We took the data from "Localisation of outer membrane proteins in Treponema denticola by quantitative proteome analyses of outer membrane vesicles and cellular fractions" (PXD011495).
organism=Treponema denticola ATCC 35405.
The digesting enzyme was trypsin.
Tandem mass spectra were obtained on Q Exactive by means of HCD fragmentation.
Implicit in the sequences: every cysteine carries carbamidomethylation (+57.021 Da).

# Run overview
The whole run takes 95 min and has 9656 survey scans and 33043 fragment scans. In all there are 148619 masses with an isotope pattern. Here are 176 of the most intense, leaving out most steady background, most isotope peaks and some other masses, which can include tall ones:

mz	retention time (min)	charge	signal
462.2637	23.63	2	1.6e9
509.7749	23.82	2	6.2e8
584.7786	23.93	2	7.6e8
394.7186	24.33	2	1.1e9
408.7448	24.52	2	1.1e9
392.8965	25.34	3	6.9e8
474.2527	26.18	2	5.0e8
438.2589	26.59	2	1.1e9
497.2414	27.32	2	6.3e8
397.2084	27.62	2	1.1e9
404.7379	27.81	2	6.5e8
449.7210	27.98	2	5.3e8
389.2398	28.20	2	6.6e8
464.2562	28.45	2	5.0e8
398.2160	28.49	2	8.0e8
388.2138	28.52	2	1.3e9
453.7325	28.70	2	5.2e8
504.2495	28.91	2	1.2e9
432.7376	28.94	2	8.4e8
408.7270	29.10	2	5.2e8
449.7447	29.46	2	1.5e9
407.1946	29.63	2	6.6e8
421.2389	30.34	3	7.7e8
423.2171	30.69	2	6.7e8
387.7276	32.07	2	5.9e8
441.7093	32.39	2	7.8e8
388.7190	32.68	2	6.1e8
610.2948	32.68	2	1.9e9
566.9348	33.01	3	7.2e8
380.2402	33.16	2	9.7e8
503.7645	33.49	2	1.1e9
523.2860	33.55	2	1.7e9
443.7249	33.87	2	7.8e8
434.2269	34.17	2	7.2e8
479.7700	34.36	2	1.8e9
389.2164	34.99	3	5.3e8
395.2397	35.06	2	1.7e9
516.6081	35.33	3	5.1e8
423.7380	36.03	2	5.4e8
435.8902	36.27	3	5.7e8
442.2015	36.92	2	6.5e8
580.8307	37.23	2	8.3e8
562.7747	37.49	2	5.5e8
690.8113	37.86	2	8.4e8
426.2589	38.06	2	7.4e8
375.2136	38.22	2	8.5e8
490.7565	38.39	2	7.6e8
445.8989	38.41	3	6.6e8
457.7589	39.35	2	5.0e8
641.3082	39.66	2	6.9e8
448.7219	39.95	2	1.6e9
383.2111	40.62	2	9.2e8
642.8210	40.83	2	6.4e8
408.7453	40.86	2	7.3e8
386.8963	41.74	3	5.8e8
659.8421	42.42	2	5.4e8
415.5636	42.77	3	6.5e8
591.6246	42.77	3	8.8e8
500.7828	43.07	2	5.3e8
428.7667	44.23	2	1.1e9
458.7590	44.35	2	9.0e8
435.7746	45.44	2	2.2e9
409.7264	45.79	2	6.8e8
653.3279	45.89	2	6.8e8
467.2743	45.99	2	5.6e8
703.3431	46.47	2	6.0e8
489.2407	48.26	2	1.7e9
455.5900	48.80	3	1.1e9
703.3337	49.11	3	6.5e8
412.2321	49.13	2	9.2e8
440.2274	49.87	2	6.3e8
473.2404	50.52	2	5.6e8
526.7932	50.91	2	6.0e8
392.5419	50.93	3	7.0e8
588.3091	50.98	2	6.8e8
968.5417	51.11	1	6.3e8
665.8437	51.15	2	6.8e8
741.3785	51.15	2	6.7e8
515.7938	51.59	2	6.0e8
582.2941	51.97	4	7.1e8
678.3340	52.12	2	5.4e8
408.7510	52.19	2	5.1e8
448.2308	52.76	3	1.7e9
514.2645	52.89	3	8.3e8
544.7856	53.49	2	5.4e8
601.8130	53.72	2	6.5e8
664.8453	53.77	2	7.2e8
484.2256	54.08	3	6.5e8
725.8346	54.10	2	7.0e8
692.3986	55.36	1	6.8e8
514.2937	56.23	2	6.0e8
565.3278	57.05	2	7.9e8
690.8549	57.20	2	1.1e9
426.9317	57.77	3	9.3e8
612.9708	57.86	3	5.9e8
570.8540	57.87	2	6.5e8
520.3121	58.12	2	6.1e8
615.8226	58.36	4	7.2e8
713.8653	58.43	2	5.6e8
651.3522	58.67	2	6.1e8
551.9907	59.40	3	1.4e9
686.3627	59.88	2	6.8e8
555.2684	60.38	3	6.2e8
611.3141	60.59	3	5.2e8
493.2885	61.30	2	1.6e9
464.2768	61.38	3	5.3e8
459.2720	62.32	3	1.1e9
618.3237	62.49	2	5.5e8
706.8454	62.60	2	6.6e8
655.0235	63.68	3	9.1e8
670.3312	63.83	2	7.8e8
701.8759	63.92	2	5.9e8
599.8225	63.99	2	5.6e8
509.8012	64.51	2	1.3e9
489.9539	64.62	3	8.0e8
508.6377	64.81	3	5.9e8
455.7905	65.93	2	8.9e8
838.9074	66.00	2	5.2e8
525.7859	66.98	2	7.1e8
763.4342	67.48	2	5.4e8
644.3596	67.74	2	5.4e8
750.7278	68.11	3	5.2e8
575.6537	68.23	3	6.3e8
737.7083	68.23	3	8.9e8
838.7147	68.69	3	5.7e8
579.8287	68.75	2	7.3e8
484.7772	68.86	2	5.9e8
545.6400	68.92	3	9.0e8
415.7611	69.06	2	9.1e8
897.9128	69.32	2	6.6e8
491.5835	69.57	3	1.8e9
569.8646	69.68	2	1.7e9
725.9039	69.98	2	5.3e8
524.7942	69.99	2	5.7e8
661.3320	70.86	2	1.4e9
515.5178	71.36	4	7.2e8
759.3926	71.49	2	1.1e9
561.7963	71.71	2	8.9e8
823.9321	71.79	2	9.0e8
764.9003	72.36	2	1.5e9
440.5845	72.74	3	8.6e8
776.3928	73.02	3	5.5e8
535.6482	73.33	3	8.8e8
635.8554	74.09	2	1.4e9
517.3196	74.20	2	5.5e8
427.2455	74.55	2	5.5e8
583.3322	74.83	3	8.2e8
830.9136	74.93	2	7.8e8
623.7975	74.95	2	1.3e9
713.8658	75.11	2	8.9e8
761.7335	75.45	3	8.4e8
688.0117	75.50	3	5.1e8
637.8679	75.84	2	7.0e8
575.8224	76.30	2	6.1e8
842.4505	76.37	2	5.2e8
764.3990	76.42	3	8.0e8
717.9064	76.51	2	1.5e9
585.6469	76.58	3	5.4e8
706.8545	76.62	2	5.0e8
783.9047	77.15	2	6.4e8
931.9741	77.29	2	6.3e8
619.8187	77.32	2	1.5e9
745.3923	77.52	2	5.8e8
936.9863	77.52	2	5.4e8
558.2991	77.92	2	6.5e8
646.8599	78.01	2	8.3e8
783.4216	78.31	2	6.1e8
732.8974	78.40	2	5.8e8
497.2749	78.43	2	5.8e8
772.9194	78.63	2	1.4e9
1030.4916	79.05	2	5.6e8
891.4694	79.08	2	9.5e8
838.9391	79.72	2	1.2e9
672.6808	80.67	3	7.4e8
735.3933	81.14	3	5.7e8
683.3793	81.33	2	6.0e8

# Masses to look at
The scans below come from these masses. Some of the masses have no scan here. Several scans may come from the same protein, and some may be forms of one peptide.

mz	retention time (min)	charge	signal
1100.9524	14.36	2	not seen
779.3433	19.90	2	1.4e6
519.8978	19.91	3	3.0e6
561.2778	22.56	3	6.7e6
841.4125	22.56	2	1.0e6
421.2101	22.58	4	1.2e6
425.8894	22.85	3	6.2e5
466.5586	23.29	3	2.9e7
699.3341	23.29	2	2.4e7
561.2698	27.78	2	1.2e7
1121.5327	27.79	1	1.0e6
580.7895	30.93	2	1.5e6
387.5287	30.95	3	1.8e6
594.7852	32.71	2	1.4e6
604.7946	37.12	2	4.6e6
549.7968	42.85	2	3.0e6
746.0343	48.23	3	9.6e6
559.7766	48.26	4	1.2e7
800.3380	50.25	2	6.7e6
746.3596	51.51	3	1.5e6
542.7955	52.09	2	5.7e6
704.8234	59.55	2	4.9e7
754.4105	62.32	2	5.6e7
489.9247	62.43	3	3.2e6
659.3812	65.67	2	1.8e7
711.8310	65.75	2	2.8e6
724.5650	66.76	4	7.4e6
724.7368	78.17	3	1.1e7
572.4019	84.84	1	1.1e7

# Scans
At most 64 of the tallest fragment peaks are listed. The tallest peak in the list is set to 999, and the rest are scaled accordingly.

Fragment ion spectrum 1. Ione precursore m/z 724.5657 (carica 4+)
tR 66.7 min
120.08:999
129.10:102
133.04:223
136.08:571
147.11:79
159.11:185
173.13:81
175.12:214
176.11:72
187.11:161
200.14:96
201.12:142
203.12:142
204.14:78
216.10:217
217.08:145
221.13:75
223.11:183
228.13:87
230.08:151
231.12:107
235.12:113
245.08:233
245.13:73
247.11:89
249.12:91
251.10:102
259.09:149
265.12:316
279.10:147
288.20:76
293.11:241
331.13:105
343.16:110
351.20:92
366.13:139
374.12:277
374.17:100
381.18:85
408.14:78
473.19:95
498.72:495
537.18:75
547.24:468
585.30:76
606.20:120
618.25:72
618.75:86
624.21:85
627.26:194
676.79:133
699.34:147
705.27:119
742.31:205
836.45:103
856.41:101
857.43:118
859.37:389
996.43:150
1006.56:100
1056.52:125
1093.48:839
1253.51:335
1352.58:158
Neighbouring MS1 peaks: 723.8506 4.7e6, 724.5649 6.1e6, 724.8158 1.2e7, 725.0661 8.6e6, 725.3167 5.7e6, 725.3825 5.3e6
Marked peaks: {"imm F": 120.08, "imm C(cam)": 133.04, "imm Y": 136.08, "a2": 159.11, "y1": 175.12, "b2": 187.11, "int NL-28": 200.14, "int MV-28": 203.12, "int TD": 217.08, "int FT-28": 221.13, "int SY-28": 223.11, "int NL": 228.13, "int DN": 230.08, "int MV": 231.12, "int PH": 235.12, "int DE": 245.08, "int LM": 245.13, "int FT": 249.12, "int SY": 251.10, "int EE": 259.09, "int YD": 279.10, "y2": 288.20, "int TDN": 331.13, "int DNL": 343.16, "int SYD": 366.13, "int DEE": 374.12, "int YDE": 408.14, "int DEEV": 473.19, "y7^2": 498.72, "int YDEE": 537.18, "y8^2": 547.24, "y4": 585.30, "y9-17^2": 618.75, "y9^2": 627.26, "y10^2": 676.79, "y5": 699.34, "b6-18": 705.27, "y11^2": 742.31, "y6": 859.37, "y7": 996.43, "y8": 1093.48, "y9": 1253.51, "y10": 1352.58}
Hits:
1. VSYDEEVFTDNLMVCPHCNCHLR: 99%
Source protein: Acetyl-coenzyme A carboxylase carboxyl transferase subunit beta (accD, Q73Q54)

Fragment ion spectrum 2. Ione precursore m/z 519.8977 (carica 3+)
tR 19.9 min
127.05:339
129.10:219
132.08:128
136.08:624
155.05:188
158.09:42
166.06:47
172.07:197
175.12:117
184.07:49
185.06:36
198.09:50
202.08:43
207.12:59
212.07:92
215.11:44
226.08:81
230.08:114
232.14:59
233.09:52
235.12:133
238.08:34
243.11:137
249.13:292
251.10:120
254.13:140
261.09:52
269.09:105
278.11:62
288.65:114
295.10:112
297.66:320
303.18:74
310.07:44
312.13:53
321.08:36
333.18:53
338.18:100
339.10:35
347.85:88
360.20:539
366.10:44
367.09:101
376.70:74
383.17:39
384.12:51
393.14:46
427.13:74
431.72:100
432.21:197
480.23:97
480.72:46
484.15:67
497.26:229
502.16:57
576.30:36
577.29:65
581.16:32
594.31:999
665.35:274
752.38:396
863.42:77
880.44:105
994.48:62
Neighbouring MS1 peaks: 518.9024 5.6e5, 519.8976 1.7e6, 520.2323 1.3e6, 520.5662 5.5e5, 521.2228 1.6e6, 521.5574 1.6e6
Marked peaks: {"imm Y": 136.08, "b2-17": 155.05, "y1-17": 158.09, "b2": 172.07, "y1": 175.12, "int ND-28": 202.08, "int PH-28": 207.12, "y2-17": 215.11, "int ND": 230.08, "y2": 232.14, "int PH": 235.12, "int NQ": 243.11, "y5^2": 249.13, "b3-17": 269.09, "int YN": 278.11, "y6^2": 297.66, "y3": 303.18, "y7^2": 333.18, "y4": 360.20, "y8^2": 376.70, "b4-17": 384.12, "int NDY": 393.14, "y9-18^2": 431.72, "y9-17^2": 432.21, "y5-17": 480.23, "y5": 497.26, "y6-17": 577.29, "y6": 594.31, "y7": 665.35, "y8": 752.38, "y9-17": 863.42, "y9": 880.44, "y10": 994.48}
Hits:
1. GNNDYNQSAPHGAGR: 99%
Source protein: 3'-phosphate/5'-hydroxy nucleic acid ligase (TDE_0804, Q73PJ5)

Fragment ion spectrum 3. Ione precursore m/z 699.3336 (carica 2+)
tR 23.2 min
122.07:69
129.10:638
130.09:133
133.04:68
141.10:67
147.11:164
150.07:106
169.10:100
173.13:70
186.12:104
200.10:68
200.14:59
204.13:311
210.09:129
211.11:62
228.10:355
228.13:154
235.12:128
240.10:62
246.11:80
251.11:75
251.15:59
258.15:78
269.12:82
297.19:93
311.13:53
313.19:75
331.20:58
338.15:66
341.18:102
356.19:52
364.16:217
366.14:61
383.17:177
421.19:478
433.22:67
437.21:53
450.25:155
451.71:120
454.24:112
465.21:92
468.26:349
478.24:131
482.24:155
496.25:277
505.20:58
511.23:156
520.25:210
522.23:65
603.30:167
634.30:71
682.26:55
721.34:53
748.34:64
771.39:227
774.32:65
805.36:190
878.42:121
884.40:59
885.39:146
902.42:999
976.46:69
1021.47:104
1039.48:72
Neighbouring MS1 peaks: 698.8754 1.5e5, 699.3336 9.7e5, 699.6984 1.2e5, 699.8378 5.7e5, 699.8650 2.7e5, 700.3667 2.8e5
Marked peaks: {"y1-18": 129.10, "y1-17": 130.09, "imm C(cam)": 133.04, "y1": 147.11, "y2-18": 186.12, "y2": 204.13, "b3-18": 228.10, "int HP": 235.12, "b3": 246.11, "int IH": 251.15, "int PGN": 269.12, "b4-18": 341.18, "y3": 364.16, "int PGNN": 383.17, "y4": 421.19, "y9^2": 451.71, "a5": 468.26, "b5-18": 478.24, "int PGNNV": 482.24, "b5": 496.25, "y5": 520.25, "y6": 634.30, "y7": 748.34, "y8": 805.36, "b9": 878.42, "y9-17": 885.39, "y9": 902.42, "y10": 1039.48}
Hits:
1. GTSIHPGNNVGCGK: 99%
Source protein: Large ribosomal subunit protein bL27 (rpmA, Q73LW3)

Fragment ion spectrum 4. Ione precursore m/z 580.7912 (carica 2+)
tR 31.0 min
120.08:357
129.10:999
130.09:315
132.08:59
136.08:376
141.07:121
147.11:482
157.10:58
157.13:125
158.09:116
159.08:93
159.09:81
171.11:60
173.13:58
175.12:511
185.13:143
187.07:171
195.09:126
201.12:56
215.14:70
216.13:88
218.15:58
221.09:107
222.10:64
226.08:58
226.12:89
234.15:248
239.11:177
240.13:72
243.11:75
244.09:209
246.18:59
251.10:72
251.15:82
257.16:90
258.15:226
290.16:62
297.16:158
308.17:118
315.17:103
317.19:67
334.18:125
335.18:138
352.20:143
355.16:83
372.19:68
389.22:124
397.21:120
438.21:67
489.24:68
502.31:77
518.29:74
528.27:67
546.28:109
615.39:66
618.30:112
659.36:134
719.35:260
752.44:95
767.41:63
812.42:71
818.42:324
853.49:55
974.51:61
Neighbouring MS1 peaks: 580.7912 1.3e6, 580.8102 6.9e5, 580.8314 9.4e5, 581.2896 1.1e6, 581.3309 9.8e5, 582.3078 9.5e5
Marked peaks: {"imm Y": 136.08, "y1-17": 158.09, "a2": 159.08, "y1": 175.12, "b2": 187.07, "b3-18": 226.08, "b3": 244.09, "y3-17": 438.21, "y4": 618.30, "y5": 719.35, "y6": 818.42, "y8": 974.51}
Hits:
1. ADGVVTYHE[Methyl]R: 85%
2. anything else: 15%
Source protein: Large ribosomal subunit protein bL27 (rpmA, Q73LW3)

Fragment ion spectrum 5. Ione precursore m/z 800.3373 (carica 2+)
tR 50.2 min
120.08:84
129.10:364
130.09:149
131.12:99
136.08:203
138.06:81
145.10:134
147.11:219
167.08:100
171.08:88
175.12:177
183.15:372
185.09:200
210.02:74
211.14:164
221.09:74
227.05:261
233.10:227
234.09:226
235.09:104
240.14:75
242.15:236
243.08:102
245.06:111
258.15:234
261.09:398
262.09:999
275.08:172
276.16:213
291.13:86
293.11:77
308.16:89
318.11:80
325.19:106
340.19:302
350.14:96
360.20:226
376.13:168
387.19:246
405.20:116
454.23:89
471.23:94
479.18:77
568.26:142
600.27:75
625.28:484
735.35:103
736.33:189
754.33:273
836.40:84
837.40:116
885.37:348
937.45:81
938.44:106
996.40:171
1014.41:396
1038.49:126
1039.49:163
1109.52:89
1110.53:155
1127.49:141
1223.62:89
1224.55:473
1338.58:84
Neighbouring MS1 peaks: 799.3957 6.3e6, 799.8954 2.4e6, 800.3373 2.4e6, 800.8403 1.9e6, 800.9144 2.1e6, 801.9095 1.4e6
Marked peaks: {"y1-18": 129.10, "y1-17": 130.09, "imm Y": 136.08, "y1": 147.11, "int PI-28": 183.15, "int PI": 211.14, "int GY": 221.09, "int EM-28": 233.10, "a2": 234.09, "int EM-18": 243.08, "y2-18": 258.15, "int EM": 261.09, "b2": 262.09, "int CN": 275.08, "y2": 276.16, "int YE": 293.11, "int MEG": 318.11, "int NPI": 325.19, "int PIE": 340.19, "int EGY": 350.14, "b3": 376.13, "y3-18": 387.19, "y3": 405.20, "int NPIE": 454.23, "int PIEM": 471.23, "int EGYE": 479.18, "y4": 568.26, "int PIEME": 600.27, "y5": 625.28, "y6": 754.33, "y7": 885.37, "y8-18": 996.40, "y8": 1014.41, "y9": 1127.49, "y10": 1224.55, "y11": 1338.58}
Hits:
1. TCNPIEMEGYEEK: 99%
Source protein: Acetyl-coenzyme A carboxylase carboxyl transferase subunit beta (accD, Q73Q54)

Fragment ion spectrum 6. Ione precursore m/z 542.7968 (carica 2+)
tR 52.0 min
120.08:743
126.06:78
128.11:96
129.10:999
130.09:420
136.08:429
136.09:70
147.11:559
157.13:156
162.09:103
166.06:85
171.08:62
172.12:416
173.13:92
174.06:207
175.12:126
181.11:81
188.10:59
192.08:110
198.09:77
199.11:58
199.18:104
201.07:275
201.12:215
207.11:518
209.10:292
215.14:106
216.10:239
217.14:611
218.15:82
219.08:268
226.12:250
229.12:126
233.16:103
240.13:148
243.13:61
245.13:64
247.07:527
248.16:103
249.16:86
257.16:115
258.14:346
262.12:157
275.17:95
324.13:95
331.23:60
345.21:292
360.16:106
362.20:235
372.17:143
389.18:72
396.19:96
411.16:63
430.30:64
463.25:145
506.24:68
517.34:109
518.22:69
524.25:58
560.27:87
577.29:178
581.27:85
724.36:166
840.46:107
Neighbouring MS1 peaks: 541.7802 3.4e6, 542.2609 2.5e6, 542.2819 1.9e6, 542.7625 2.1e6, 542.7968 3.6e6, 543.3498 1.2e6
Marked peaks: {"y1-18": 129.10, "y1-17": 130.09, "y1": 147.11, "a2": 217.14, "b2": 245.13, "b3": 360.16, "y4": 430.30, "y5": 517.34, "y8": 840.46}
Hits:
1. MIDAHSLGLK: 65%
2. anything else: 35%
Source protein: Acetyl-coenzyme A carboxylase carboxyl transferase subunit beta (accD, Q73Q54), if the peptide is right

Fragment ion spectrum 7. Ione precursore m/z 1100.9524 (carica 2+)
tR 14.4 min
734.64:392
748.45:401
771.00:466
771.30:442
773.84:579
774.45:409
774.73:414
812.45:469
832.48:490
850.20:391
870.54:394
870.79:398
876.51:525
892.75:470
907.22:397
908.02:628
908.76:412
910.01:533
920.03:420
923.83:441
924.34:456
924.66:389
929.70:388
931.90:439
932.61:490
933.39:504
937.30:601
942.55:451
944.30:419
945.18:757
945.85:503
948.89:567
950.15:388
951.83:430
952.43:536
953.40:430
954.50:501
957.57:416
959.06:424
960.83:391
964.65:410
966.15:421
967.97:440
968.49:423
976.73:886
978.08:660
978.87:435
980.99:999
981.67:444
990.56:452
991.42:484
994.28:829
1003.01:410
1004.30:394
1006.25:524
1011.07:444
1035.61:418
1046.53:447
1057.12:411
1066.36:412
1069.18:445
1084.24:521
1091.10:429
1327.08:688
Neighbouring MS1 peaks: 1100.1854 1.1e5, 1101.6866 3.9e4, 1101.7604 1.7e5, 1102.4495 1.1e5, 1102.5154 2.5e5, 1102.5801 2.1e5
Marked peaks: no ion series assigned
Hits: not identified

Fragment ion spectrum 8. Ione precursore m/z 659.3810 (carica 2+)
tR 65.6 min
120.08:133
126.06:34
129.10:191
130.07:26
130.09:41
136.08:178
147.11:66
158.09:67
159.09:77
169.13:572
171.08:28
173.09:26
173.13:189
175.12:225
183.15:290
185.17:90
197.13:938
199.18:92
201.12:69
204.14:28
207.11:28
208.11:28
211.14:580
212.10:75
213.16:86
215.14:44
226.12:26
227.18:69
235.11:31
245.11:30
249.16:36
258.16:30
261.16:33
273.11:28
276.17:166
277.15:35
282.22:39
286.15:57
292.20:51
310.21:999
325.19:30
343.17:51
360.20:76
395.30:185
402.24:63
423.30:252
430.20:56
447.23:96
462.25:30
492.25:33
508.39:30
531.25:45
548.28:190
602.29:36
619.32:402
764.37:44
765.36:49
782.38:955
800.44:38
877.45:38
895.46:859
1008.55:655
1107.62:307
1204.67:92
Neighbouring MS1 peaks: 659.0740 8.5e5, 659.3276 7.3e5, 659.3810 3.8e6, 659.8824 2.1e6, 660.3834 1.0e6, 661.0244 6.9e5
Marked peaks: {"imm Y": 136.08, "y1-17": 158.09, "int PV-28": 169.13, "int AT": 173.09, "y1": 175.12, "a2": 183.15, "int VI-28": 185.17, "int PV": 197.13, "int II-28": 199.18, "int YA-28": 207.11, "b2": 211.14, "int VI": 213.16, "int II": 227.18, "int YA": 235.11, "a3": 282.22, "y3-17": 286.15, "b3-18": 292.20, "b3": 310.21, "y4-17": 343.17, "y4": 360.20, "a4": 395.30, "b4": 423.30, "y5-17": 430.20, "y5": 447.23, "y6-17": 531.25, "y6": 548.28, "y7-17": 602.29, "y7": 619.32, "y8-18": 764.37, "y8-17": 765.36, "y8": 782.38, "y9-18": 877.45, "y9": 895.46, "y10": 1008.55, "y11": 1107.62, "y12": 1204.67}
Hits:
1. IPVIIYATSGGAR: 99%
Source protein: Acetyl-coenzyme A carboxylase carboxyl transferase subunit beta (accD, Q73Q54)

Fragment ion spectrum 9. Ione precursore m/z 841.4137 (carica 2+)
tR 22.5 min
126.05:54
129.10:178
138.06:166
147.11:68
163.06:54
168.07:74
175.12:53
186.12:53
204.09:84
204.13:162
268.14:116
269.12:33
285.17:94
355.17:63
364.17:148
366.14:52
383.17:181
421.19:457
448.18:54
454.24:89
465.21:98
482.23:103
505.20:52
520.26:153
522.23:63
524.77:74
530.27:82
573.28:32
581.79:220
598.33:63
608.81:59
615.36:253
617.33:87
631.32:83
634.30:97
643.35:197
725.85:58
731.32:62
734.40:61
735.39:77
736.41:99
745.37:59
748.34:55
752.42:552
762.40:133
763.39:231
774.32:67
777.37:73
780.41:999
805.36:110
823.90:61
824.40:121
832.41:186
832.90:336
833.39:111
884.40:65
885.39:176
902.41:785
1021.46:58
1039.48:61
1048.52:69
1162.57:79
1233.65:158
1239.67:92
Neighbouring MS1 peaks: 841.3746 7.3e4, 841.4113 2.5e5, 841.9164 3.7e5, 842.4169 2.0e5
Against scan 3, this peptide measures about 284.16 Da heavier. The peaks in common include that scan's y3, y4, y5, y6, y7, y8, y9 and y10. Moved by the same mass: scan 3's b3 to 530.27 (b5 here), b5 to 780.41 (b7 here), b9 to 1162.57 (b11 here).
Marked peaks: {"y1-18": 129.10, "y1": 147.11, "y2-18": 186.12, "y2": 204.13, "b2-17": 268.14, "int PGN": 269.12, "b2": 285.17, "y3": 364.17, "int PGNN": 383.17, "y4": 421.19, "int PGNNV": 482.23, "y5": 520.26, "b10^2": 524.77, "b5": 530.27, "b11-17^2": 573.28, "b11^2": 581.79, "a6": 615.36, "b12^2": 631.32, "y6": 634.30, "b6": 643.35, "y7": 748.34, "a7": 752.42, "b7-18": 762.40, "b7-17": 763.39, "b7": 780.41, "y8": 805.36, "parent-18^2": 832.41, "parent-17^2": 832.90, "y9-17": 885.39, "y9": 902.41, "y10": 1039.48, "b10": 1048.52, "b11": 1162.57}
Hits:
1. QRGTSIHPGNNVGCGK: 99%
Source protein: Large ribosomal subunit protein bL27 (rpmA, Q73LW3)

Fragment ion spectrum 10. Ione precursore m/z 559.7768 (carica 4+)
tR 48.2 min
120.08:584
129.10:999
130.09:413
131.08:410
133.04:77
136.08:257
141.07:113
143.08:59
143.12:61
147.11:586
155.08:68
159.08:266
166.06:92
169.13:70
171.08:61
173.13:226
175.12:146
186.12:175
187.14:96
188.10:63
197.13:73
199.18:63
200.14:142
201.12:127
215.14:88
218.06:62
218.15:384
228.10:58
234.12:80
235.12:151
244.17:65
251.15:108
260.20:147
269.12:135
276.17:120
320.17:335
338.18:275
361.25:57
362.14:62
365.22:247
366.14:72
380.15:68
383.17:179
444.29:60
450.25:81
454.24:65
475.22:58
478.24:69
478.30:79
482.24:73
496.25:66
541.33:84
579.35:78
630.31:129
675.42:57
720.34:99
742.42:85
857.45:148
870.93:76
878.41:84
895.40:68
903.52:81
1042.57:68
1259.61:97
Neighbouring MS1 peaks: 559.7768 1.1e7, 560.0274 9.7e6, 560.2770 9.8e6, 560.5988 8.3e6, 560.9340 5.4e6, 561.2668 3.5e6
Compared with scan 3, the neutral mass is about 838.43 Da heavier. The peaks in common include scan 3's b5, b9 and y1. Moved by the same mass, divided by the ion's charge: scan 3's y2 to 1042.57 (y9 here), y4 to 1259.61 (y11 here), y9^2 to 870.93 (y16^2 here).
Marked peaks: {"imm F": 120.08, "y1-18": 129.10, "y1-17": 130.09, "a2": 131.08, "imm C(cam)": 133.04, "imm Y": 136.08, "b2-18": 141.07, "y1": 147.11, "int PG": 155.08, "b2": 159.08, "int GK": 186.12, "int TL-28": 187.14, "int TL-18": 197.13, "y2-18": 200.14, "y2-17": 201.12, "int TL": 215.14, "int GC": 218.06, "y2": 218.15, "b3-18": 228.10, "int HP": 235.12, "int IH": 251.15, "int PGN": 269.12, "int SIH-18": 320.17, "int SIH": 338.18, "int DYT-18": 362.14, "y3": 365.22, "int DYT": 380.15, "int PGNN": 383.17, "b5-18": 478.24, "y4": 478.30, "int PGNNV": 482.24, "b5": 496.25, "y5": 579.35, "y11^2": 630.31, "y6": 742.42, "y7": 857.45, "y16^2": 870.93, "b9": 878.41, "y9": 1042.57, "y11": 1259.61}
Hits:
1. GTSIHPGNNVGCGKDYTLFAK: 99%
Source protein: Large ribosomal subunit protein bL27 (rpmA, Q73LW3)

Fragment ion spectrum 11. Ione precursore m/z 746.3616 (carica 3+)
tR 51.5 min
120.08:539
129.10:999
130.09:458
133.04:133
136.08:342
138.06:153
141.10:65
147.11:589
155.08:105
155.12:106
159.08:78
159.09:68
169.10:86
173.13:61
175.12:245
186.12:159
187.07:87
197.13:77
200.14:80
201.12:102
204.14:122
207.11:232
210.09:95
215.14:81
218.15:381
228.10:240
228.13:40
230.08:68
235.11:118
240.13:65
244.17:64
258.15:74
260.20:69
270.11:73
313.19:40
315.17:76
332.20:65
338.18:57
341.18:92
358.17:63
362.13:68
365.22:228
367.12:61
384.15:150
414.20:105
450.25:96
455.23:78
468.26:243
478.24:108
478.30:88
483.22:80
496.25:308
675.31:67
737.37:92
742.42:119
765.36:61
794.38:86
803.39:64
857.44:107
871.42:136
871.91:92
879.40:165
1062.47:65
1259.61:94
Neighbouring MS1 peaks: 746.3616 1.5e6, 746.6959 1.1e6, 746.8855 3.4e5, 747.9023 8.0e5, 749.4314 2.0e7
Compared with scan 10, this peptide measures about 0.98 Da heavier. The peaks in common include that scan's b5, y1, y2, y3, y4, y6, y7 and y11. Shifted by that mass, divided by the ion's charge: scan 10's b9 to 879.40, y16^2 to 871.42.
Marked peaks: {"imm F": 120.08, "y1-18": 129.10, "y1-17": 130.09, "imm C(cam)": 133.04, "imm Y": 136.08, "y1": 147.11, "int PG": 155.08, "b2": 159.08, "int GK": 186.12, "int TL-18": 197.13, "y2-18": 200.14, "y2-17": 201.12, "int TL": 215.14, "y2": 218.15, "b3-18": 228.10, "int N[Deamidated]N": 230.08, "int PGN[Deamidated]": 270.11, "int LFA": 332.20, "int SIH": 338.18, "b4-18": 341.18, "y3": 365.22, "int PGN[Deamidated]N": 384.15, "a5": 468.26, "b5-18": 478.24, "y4": 478.30, "int PGN[Deamidated]NV": 483.22, "b5": 496.25, "y6": 742.42, "b8": 765.36, "y14^2": 794.38, "y7": 857.44, "y16^2": 871.42, "b9": 879.40, "y11": 1259.61}
Hits:
1. GTSIHPGN[Deamidated]NVGCGKDYTLFAK: 80%
2. GTSIHPGNN[Deamidated]VGCGKDYTLFAK: 15%
The doubt is over which residue is modified.
Source protein: Large ribosomal subunit protein bL27 (rpmA, Q73LW3)

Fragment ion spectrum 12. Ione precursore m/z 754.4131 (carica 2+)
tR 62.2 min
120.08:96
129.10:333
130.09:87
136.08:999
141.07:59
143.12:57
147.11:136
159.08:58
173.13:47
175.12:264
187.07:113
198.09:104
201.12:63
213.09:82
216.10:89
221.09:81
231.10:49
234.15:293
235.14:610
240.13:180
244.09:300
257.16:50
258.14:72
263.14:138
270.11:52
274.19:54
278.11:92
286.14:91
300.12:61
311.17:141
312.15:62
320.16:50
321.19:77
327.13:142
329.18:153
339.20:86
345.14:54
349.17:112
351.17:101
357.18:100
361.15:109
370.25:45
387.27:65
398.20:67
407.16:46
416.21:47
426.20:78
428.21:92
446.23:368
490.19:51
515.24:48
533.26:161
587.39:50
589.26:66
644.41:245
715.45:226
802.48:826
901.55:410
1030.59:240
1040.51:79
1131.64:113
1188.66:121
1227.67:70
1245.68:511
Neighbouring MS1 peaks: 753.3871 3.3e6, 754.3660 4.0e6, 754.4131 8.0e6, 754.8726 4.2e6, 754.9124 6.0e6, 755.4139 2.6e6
Marked peaks: {"imm Y": 136.08, "int GT-18": 141.07, "int GT": 159.08, "int SI-28": 173.13, "y1": 175.12, "int GGT-18": 198.09, "int SI": 201.12, "int TE-18": 213.09, "int GGT": 216.10, "int YG": 221.09, "int TE": 231.10, "a2": 235.14, "int VSA-18": 240.13, "y2-17": 257.16, "int VSA": 258.14, "b2": 263.14, "y2": 274.19, "int YGG": 278.11, "b3": 320.16, "int AGSI": 329.18, "int GGTE": 345.14, "y3-17": 370.25, "y3": 387.27, "y5": 587.39, "b6-18": 589.26, "y6": 644.41, "y7": 715.45, "y8": 802.48, "y9": 901.55, "y10": 1030.59, "y11": 1131.64, "y12": 1188.66, "y13-18": 1227.67, "y13": 1245.68}
Hits:
1. VYGGTEVSAGSILVR: 99%
Source protein: Large ribosomal subunit protein bL27 (rpmA, Q73LW3)

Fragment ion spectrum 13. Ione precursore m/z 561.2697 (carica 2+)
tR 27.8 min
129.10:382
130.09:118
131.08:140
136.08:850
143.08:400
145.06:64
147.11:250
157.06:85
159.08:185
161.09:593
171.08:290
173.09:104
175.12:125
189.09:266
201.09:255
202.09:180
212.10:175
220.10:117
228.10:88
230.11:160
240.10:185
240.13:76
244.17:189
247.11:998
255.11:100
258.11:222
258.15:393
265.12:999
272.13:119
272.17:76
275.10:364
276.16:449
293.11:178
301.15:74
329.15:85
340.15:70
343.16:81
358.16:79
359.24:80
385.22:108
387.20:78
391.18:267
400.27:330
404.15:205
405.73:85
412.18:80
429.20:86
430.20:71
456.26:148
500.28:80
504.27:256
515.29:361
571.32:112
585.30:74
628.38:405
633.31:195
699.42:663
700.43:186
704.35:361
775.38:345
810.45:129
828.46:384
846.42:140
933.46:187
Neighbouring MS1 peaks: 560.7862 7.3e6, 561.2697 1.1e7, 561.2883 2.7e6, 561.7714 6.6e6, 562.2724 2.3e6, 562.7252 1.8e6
Marked peaks: {"y1-18": 129.10, "y1-17": 130.09, "y1": 147.11, "a2": 161.09, "b2-18": 171.08, "b2": 189.09, "int SAA-18": 212.10, "int SAA": 230.11, "b3-18": 258.11, "y2-18": 258.15, "int AAE": 272.13, "y2": 276.16, "int SAAA": 301.15, "b4-18": 329.15, "int ELD-18": 340.15, "int AAAE": 343.16, "int ELD": 358.16, "y3": 391.18, "int AELD": 429.20, "y4": 504.27, "y5": 633.31, "y6": 704.35, "y7": 775.38, "y8": 846.42, "y9": 933.46}
Hits:
1. TSSAAAELDEK: 99%
Source protein: Acetyl-coenzyme A carboxylase carboxyl transferase subunit beta (accD, Q73Q54)

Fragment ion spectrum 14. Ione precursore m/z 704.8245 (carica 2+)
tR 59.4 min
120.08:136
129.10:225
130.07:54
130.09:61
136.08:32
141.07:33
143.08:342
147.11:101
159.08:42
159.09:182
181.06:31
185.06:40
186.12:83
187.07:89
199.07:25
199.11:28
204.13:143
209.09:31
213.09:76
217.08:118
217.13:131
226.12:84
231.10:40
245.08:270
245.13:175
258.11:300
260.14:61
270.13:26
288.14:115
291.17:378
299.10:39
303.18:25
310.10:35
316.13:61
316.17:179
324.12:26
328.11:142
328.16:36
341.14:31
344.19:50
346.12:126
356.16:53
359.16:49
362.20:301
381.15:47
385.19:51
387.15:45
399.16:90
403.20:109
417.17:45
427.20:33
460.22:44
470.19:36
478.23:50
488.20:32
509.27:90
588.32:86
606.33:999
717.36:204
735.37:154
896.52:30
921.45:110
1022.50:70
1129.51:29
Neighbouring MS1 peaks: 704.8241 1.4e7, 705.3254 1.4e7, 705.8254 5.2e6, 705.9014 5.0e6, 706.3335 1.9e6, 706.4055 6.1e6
Marked peaks: {"imm F": 120.08, "y1-18": 129.10, "y1-17": 130.09, "int AS-18": 141.07, "b2": 143.08, "y1": 147.11, "int AS": 159.08, "imm W": 159.09, "y2-18": 186.12, "int AD": 187.07, "y2": 204.13, "int ET-18": 213.09, "int DE-28": 217.08, "int PF-28": 217.13, "int ET": 231.10, "int DE": 245.08, "int PF": 245.13, "b3": 258.11, "int TW-28": 260.14, "int TW": 288.14, "y3": 291.17, "int PFA": 316.17, "int DET-18": 328.11, "y4-18": 344.19, "int DET": 346.12, "a4": 359.16, "y4": 362.20, "b4": 387.15, "int PFAS": 403.20, "int PFASG": 460.22, "b5-18": 470.19, "b5": 488.20, "y5": 509.27, "y6-18": 588.32, "y6": 606.33, "y7-18": 717.36, "y7": 735.37, "y8": 921.45, "y9": 1022.50}
Hits:
1. AADETWEPFASGK: 99%

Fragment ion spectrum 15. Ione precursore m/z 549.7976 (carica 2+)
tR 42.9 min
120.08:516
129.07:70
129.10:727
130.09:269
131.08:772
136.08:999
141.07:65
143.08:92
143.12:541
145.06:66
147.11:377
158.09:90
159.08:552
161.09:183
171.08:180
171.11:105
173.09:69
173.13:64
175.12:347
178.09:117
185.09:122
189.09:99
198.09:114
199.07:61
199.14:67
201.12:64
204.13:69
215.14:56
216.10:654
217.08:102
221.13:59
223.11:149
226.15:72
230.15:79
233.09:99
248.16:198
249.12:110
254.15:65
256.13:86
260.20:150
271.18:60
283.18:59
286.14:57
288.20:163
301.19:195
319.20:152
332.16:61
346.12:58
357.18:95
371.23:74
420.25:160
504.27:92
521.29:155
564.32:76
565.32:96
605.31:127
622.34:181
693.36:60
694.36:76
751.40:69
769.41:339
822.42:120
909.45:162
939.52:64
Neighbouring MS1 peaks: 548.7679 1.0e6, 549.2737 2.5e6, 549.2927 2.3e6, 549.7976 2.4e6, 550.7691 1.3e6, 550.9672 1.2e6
Marked peaks: {"imm F": 120.08, "int AG": 129.07, "y1-18": 129.10, "y1-17": 130.09, "a2": 131.08, "b2-18": 141.07, "int GI-28": 143.12, "y1": 147.11, "b2": 159.08, "int GI": 171.11, "int TA": 173.09, "b3-18": 198.09, "b3": 216.10, "int FT-28": 221.13, "y2-18": 230.15, "y2": 248.16, "int FT": 249.12, "y3-18": 301.19, "y3": 319.20, "y4": 420.25, "y5-17": 504.27, "y5": 521.29, "y6": 622.34, "y7-18": 751.40, "y7": 769.41, "y9": 939.52}
Hits:
1. SAGIFTTTATK selected as M+1: 99%
Source protein: 3'-phosphate/5'-hydroxy nucleic acid ligase (TDE_0804, Q73PJ5)

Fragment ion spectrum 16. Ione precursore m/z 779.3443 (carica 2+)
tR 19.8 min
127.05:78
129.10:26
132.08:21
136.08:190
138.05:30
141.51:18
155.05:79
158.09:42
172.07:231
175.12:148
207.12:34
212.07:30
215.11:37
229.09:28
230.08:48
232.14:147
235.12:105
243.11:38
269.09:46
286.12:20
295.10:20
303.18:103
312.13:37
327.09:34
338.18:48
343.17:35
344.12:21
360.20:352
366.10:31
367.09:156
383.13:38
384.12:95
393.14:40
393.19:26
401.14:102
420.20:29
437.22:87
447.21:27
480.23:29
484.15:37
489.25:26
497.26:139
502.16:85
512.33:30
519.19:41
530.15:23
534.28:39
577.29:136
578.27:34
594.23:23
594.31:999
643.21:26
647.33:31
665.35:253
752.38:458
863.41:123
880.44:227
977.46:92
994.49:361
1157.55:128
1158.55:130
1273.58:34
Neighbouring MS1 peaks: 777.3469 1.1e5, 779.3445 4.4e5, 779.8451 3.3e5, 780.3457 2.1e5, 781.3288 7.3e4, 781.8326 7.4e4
Same neutral mass as scan 2, in a different charge state and at about the same time. Recurring here: that scan's y3, y4, y5, y6, y7, y8, y9 and y10.
Marked peaks: {"imm Y": 136.08, "b2-17": 155.05, "y1-17": 158.09, "b2": 172.07, "y1": 175.12, "int PH-28": 207.12, "y2-17": 215.11, "int NN": 229.09, "int ND": 230.08, "y2": 232.14, "int PH": 235.12, "int NQ": 243.11, "b3-17": 269.09, "b3": 286.12, "y3": 303.18, "y4-17": 343.17, "int NND": 344.12, "y4": 360.20, "b4-18": 383.13, "b4-17": 384.12, "int SAPH": 393.19, "b4": 401.14, "int PHGAG": 420.20, "y5-17": 480.23, "y5": 497.26, "y6-17": 577.29, "y6": 594.31, "y7": 665.35, "y8": 752.38, "y9-17": 863.41, "y9": 880.44, "y10-17": 977.46, "y10": 994.49, "y11": 1157.55, "y11 13C": 1158.55}
Hits:
1. GNNDYNQSAPHGAGR: 99%
Source protein: 3'-phosphate/5'-hydroxy nucleic acid ligase (TDE_0804, Q73PJ5)

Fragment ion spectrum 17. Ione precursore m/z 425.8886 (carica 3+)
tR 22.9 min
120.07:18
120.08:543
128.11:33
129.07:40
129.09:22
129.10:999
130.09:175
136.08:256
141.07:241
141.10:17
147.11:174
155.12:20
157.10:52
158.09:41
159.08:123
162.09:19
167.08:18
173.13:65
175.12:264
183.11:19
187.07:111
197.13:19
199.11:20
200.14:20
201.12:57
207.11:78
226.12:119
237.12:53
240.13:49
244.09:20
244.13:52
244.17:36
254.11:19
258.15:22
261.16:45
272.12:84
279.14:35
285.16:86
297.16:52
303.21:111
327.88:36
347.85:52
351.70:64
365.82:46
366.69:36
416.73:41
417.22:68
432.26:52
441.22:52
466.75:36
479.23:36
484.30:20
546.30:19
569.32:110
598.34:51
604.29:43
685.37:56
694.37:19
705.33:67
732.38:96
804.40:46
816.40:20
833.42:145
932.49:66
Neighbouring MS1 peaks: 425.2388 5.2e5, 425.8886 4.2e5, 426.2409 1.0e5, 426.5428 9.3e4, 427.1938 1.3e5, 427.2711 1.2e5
Marked peaks: {"y1-18": 129.10, "y1-17": 130.09, "imm Y": 136.08, "y1": 147.11, "a2": 159.08, "b2": 187.07, "b3": 244.09, "int DGV": 272.12, "y4^2": 285.16, "y2": 303.21, "y5^2": 366.69, "y6^2": 417.22, "y3": 432.26, "y7^2": 466.75, "y4": 569.32, "y5": 732.38, "y6-17": 816.40, "y6": 833.42, "y7": 932.49}
Hits:
1. ADGVVTYHERK selected as M+1: 99%
Source protein: Large ribosomal subunit protein bL27 (rpmA, Q73LW3)

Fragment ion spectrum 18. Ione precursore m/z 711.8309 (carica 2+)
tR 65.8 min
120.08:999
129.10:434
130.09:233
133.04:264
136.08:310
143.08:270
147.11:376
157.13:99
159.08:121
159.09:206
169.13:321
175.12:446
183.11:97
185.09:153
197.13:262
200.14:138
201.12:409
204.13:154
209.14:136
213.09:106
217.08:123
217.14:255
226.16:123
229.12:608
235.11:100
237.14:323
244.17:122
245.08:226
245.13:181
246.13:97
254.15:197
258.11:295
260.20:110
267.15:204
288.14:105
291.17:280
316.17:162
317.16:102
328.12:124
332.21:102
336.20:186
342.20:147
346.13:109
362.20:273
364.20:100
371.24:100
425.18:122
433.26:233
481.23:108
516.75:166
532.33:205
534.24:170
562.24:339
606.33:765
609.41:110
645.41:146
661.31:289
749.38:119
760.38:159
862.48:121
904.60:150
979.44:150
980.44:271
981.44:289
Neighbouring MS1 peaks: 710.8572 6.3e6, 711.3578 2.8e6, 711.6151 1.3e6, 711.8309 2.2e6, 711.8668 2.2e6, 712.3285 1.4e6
Compared with scan 14, this peptide measures about 14.01 Da heavier. Shared peaks include that scan's b2, b3, y1, y2, y3, y4 and y6. Shifted by that mass: that scan's y7 to 749.38.
Marked peaks: {"imm F": 120.08, "y1-18": 129.10, "y1-17": 130.09, "b2": 143.08, "y1": 147.11, "imm W": 159.09, "y2": 204.13, "b3": 258.11, "y3": 291.17, "int PFA": 316.17, "int DET-18": 328.12, "int DET": 346.13, "y4": 362.20, "y6": 606.33, "y7": 749.38}
Hits:
1. AADETWE[Methyl]PFASGK: 85%
2. anything else: 15%

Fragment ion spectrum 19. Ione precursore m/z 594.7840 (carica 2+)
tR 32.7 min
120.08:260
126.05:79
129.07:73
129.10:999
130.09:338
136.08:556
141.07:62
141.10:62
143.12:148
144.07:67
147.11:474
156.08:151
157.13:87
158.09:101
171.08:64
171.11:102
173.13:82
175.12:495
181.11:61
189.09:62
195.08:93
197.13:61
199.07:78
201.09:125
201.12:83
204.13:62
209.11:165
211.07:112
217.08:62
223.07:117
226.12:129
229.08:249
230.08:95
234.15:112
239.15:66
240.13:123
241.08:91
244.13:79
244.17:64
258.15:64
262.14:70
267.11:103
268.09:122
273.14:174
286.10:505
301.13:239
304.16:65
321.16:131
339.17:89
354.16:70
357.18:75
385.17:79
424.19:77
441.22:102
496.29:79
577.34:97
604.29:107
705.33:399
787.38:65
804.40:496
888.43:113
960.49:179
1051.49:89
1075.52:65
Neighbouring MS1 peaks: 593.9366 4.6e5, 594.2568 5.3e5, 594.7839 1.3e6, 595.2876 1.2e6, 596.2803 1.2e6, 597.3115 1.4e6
Marked peaks: {"imm Y": 136.08, "y1-17": 158.09, "y1": 175.12, "a2": 201.09, "b2-18": 211.07, "b2": 229.08, "b3-18": 268.09, "b3": 286.10, "y2": 304.16, "a4": 357.18, "b4": 385.17, "y3-17": 424.19, "y3": 441.22, "y4": 604.29, "y5": 705.33, "y6-17": 787.38, "y6": 804.40, "y8": 960.49, "y9": 1075.52}
Hits:
1. [Acetyl]-ADGVVTYHER: 85%
2. anything else: 15%
Source protein: Large ribosomal subunit protein bL27 (rpmA, Q73LW3)

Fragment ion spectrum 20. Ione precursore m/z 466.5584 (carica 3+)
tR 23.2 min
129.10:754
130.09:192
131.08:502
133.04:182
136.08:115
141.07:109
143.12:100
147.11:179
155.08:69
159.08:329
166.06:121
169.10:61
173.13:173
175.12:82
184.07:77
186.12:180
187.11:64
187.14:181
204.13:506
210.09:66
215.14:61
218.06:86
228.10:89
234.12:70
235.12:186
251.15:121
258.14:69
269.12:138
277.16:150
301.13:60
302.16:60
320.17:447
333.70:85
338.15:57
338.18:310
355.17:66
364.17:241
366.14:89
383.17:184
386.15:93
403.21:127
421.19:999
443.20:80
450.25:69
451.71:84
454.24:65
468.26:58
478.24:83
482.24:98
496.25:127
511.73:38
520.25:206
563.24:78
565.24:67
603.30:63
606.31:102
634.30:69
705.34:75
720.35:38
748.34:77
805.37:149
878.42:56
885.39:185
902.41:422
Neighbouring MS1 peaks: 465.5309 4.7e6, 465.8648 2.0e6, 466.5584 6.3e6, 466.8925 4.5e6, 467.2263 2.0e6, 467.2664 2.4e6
Same neutral mass as scan 3, at another charge and at about the same time. The peaks in common include scan 3's y3, y4, y5, y6, y7, y8, y9 and y9^2.
Marked peaks: {"y1-18": 129.10, "y1-17": 130.09, "a2": 131.08, "imm C(cam)": 133.04, "b2-18": 141.07, "y1": 147.11, "int PG": 155.08, "b2": 159.08, "y2-18": 186.12, "y2-17": 187.11, "y2": 204.13, "int GC": 218.06, "b3-18": 228.10, "int HP": 235.12, "int IH": 251.15, "int PGN": 269.12, "int SIH-18": 320.17, "int SIH": 338.18, "y3": 364.17, "int PGNN": 383.17, "y4": 421.19, "y9-17^2": 443.20, "y9^2": 451.71, "a5": 468.26, "b5-18": 478.24, "int PGNNV": 482.24, "b5": 496.25, "y10-17^2": 511.73, "y5": 520.25, "y6": 634.30, "y7": 748.34, "y8": 805.37, "b9": 878.42, "y9-17": 885.39, "y9": 902.41}
Hits:
1. GTSIHPGNNVGCGK: 99%
Source protein: Large ribosomal subunit protein bL27 (rpmA, Q73LW3)

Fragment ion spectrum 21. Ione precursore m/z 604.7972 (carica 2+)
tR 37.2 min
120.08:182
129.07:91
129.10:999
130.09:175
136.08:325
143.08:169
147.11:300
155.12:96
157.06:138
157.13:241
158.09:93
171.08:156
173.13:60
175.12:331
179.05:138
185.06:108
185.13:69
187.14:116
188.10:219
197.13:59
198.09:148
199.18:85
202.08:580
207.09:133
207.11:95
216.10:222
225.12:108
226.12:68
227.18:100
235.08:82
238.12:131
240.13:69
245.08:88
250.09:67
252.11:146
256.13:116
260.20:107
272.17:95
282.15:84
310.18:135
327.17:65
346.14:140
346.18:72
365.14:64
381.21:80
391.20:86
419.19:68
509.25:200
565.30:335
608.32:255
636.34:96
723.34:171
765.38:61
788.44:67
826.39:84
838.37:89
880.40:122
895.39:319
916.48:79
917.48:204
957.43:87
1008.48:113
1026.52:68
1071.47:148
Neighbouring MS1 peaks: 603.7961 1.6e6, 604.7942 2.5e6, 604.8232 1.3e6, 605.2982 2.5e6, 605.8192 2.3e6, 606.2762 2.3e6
Marked peaks: {"y1-18": 129.10, "y1-17": 130.09, "imm Y": 136.08, "y1": 147.11, "a2": 188.10, "b2-18": 198.09, "b2": 216.10, "int APS-18": 238.12, "int APS": 256.13, "y2": 310.18, "int APSA": 327.17, "y3": 381.21, "int PSAY": 419.19, "y5": 565.30, "y6": 636.34, "y7": 765.38, "y8": 880.40}
Hits:
1. NTLDEAPSAYK: 99%
Source protein: 3'-phosphate/5'-hydroxy nucleic acid ligase (TDE_0804, Q73PJ5)

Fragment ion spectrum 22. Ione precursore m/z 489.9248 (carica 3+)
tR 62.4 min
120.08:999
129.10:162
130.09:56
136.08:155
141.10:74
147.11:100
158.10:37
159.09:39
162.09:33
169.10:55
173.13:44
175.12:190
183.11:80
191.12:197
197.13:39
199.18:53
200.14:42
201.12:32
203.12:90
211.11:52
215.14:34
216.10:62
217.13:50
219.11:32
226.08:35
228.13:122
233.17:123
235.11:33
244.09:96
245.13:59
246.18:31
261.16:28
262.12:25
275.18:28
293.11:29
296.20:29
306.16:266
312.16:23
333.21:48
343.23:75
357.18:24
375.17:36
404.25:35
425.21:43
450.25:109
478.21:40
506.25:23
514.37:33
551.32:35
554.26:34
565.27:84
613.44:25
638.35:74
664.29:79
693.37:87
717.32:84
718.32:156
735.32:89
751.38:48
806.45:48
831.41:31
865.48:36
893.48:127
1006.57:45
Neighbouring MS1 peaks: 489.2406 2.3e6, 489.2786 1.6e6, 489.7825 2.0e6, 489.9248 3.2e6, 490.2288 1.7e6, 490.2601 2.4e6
Marked peaks: {"imm F": 120.08, "y1": 175.12, "a2": 191.12, "b2": 219.11, "y3": 450.25, "y4": 565.27, "y5": 693.37, "y6": 806.45, "y7": 893.48, "y8": 1006.57}
Hits:
1. AFNELSLKDFQR: 99%
Source protein: 3'-phosphate/5'-hydroxy nucleic acid ligase (TDE_0804, Q73PJ5)

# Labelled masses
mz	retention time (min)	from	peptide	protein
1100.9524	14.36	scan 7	not assigned	-
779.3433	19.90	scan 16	GNNDYNQSAPHGAGR	3'-phosphate/5'-hydroxy nucleic acid ligase (Q73PJ5)
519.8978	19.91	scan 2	GNNDYNQSAPHGAGR	3'-phosphate/5'-hydroxy nucleic acid ligase (Q73PJ5)
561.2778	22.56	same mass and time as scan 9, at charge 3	QRGTSIHPGNNVGCGK	rpmA
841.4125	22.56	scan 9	QRGTSIHPGNNVGCGK	rpmA
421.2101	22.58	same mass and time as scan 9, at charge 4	QRGTSIHPGNNVGCGK	rpmA
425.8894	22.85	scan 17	ADGVVTYHERK selected as M+1	rpmA
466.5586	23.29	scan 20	GTSIHPGNNVGCGK	rpmA
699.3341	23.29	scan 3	GTSIHPGNNVGCGK	rpmA
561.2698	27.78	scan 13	TSSAAAELDEK	accD
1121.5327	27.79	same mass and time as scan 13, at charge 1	TSSAAAELDEK	accD
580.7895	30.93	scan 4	ADGVVTYHE[Methyl]R	rpmA
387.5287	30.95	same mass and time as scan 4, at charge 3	ADGVVTYHE[Methyl]R	rpmA
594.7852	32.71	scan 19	[Acetyl]-ADGVVTYHER	rpmA
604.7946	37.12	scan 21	NTLDEAPSAYK	3'-phosphate/5'-hydroxy nucleic acid ligase (Q73PJ5)
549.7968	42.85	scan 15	SAGIFTTTATK selected as M+1	3'-phosphate/5'-hydroxy nucleic acid ligase (Q73PJ5)
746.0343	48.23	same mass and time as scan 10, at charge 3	GTSIHPGNNVGCGKDYTLFAK	rpmA
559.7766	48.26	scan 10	GTSIHPGNNVGCGKDYTLFAK	rpmA
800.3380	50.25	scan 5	TCNPIEMEGYEEK	accD
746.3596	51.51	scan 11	GTSIHPGN[Deamidated]NVGCGKDYTLFAK (site uncertain)	rpmA
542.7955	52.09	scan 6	MIDAHSLGLK (uncertain)	accD, if the peptide is right
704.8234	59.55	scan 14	AADETWEPFASGK	-
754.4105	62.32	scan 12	VYGGTEVSAGSILVR	rpmA
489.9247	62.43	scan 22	AFNELSLKDFQR	3'-phosphate/5'-hydroxy nucleic acid ligase (Q73PJ5)
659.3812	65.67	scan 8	IPVIIYATSGGAR	accD
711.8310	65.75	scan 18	AADETWE[Methyl]PFASGK	-
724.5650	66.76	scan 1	VSYDEEVFTDNLMVCPHCNCHLR	accD
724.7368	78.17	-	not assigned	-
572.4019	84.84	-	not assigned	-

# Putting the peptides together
- Scans 1, 5, 8 and 13: 4 peptides of Acetyl-coenzyme A carboxylase carboxyl transferase subunit beta (accD, Q73Q54). These scans cover residues 8-30, 55-67, 127-139 and 153-163 of its 263 residues. Scan 6 may belong here too.
- Scans 2, 15, 16, 21 and 22: 4 peptides of 3'-phosphate/5'-hydroxy nucleic acid ligase (TDE_0804, Q73PJ5). These scans cover residues 289-303, 310-321 and 325-346 of its 375 residues.
- Scans 3, 4, 9, 10, 11, 12, 17, 19 and 20: 6 peptides of Large ribosomal subunit protein bL27 (rpmA, Q73LW3). These scans cover residues 25-73 of its 83 residues.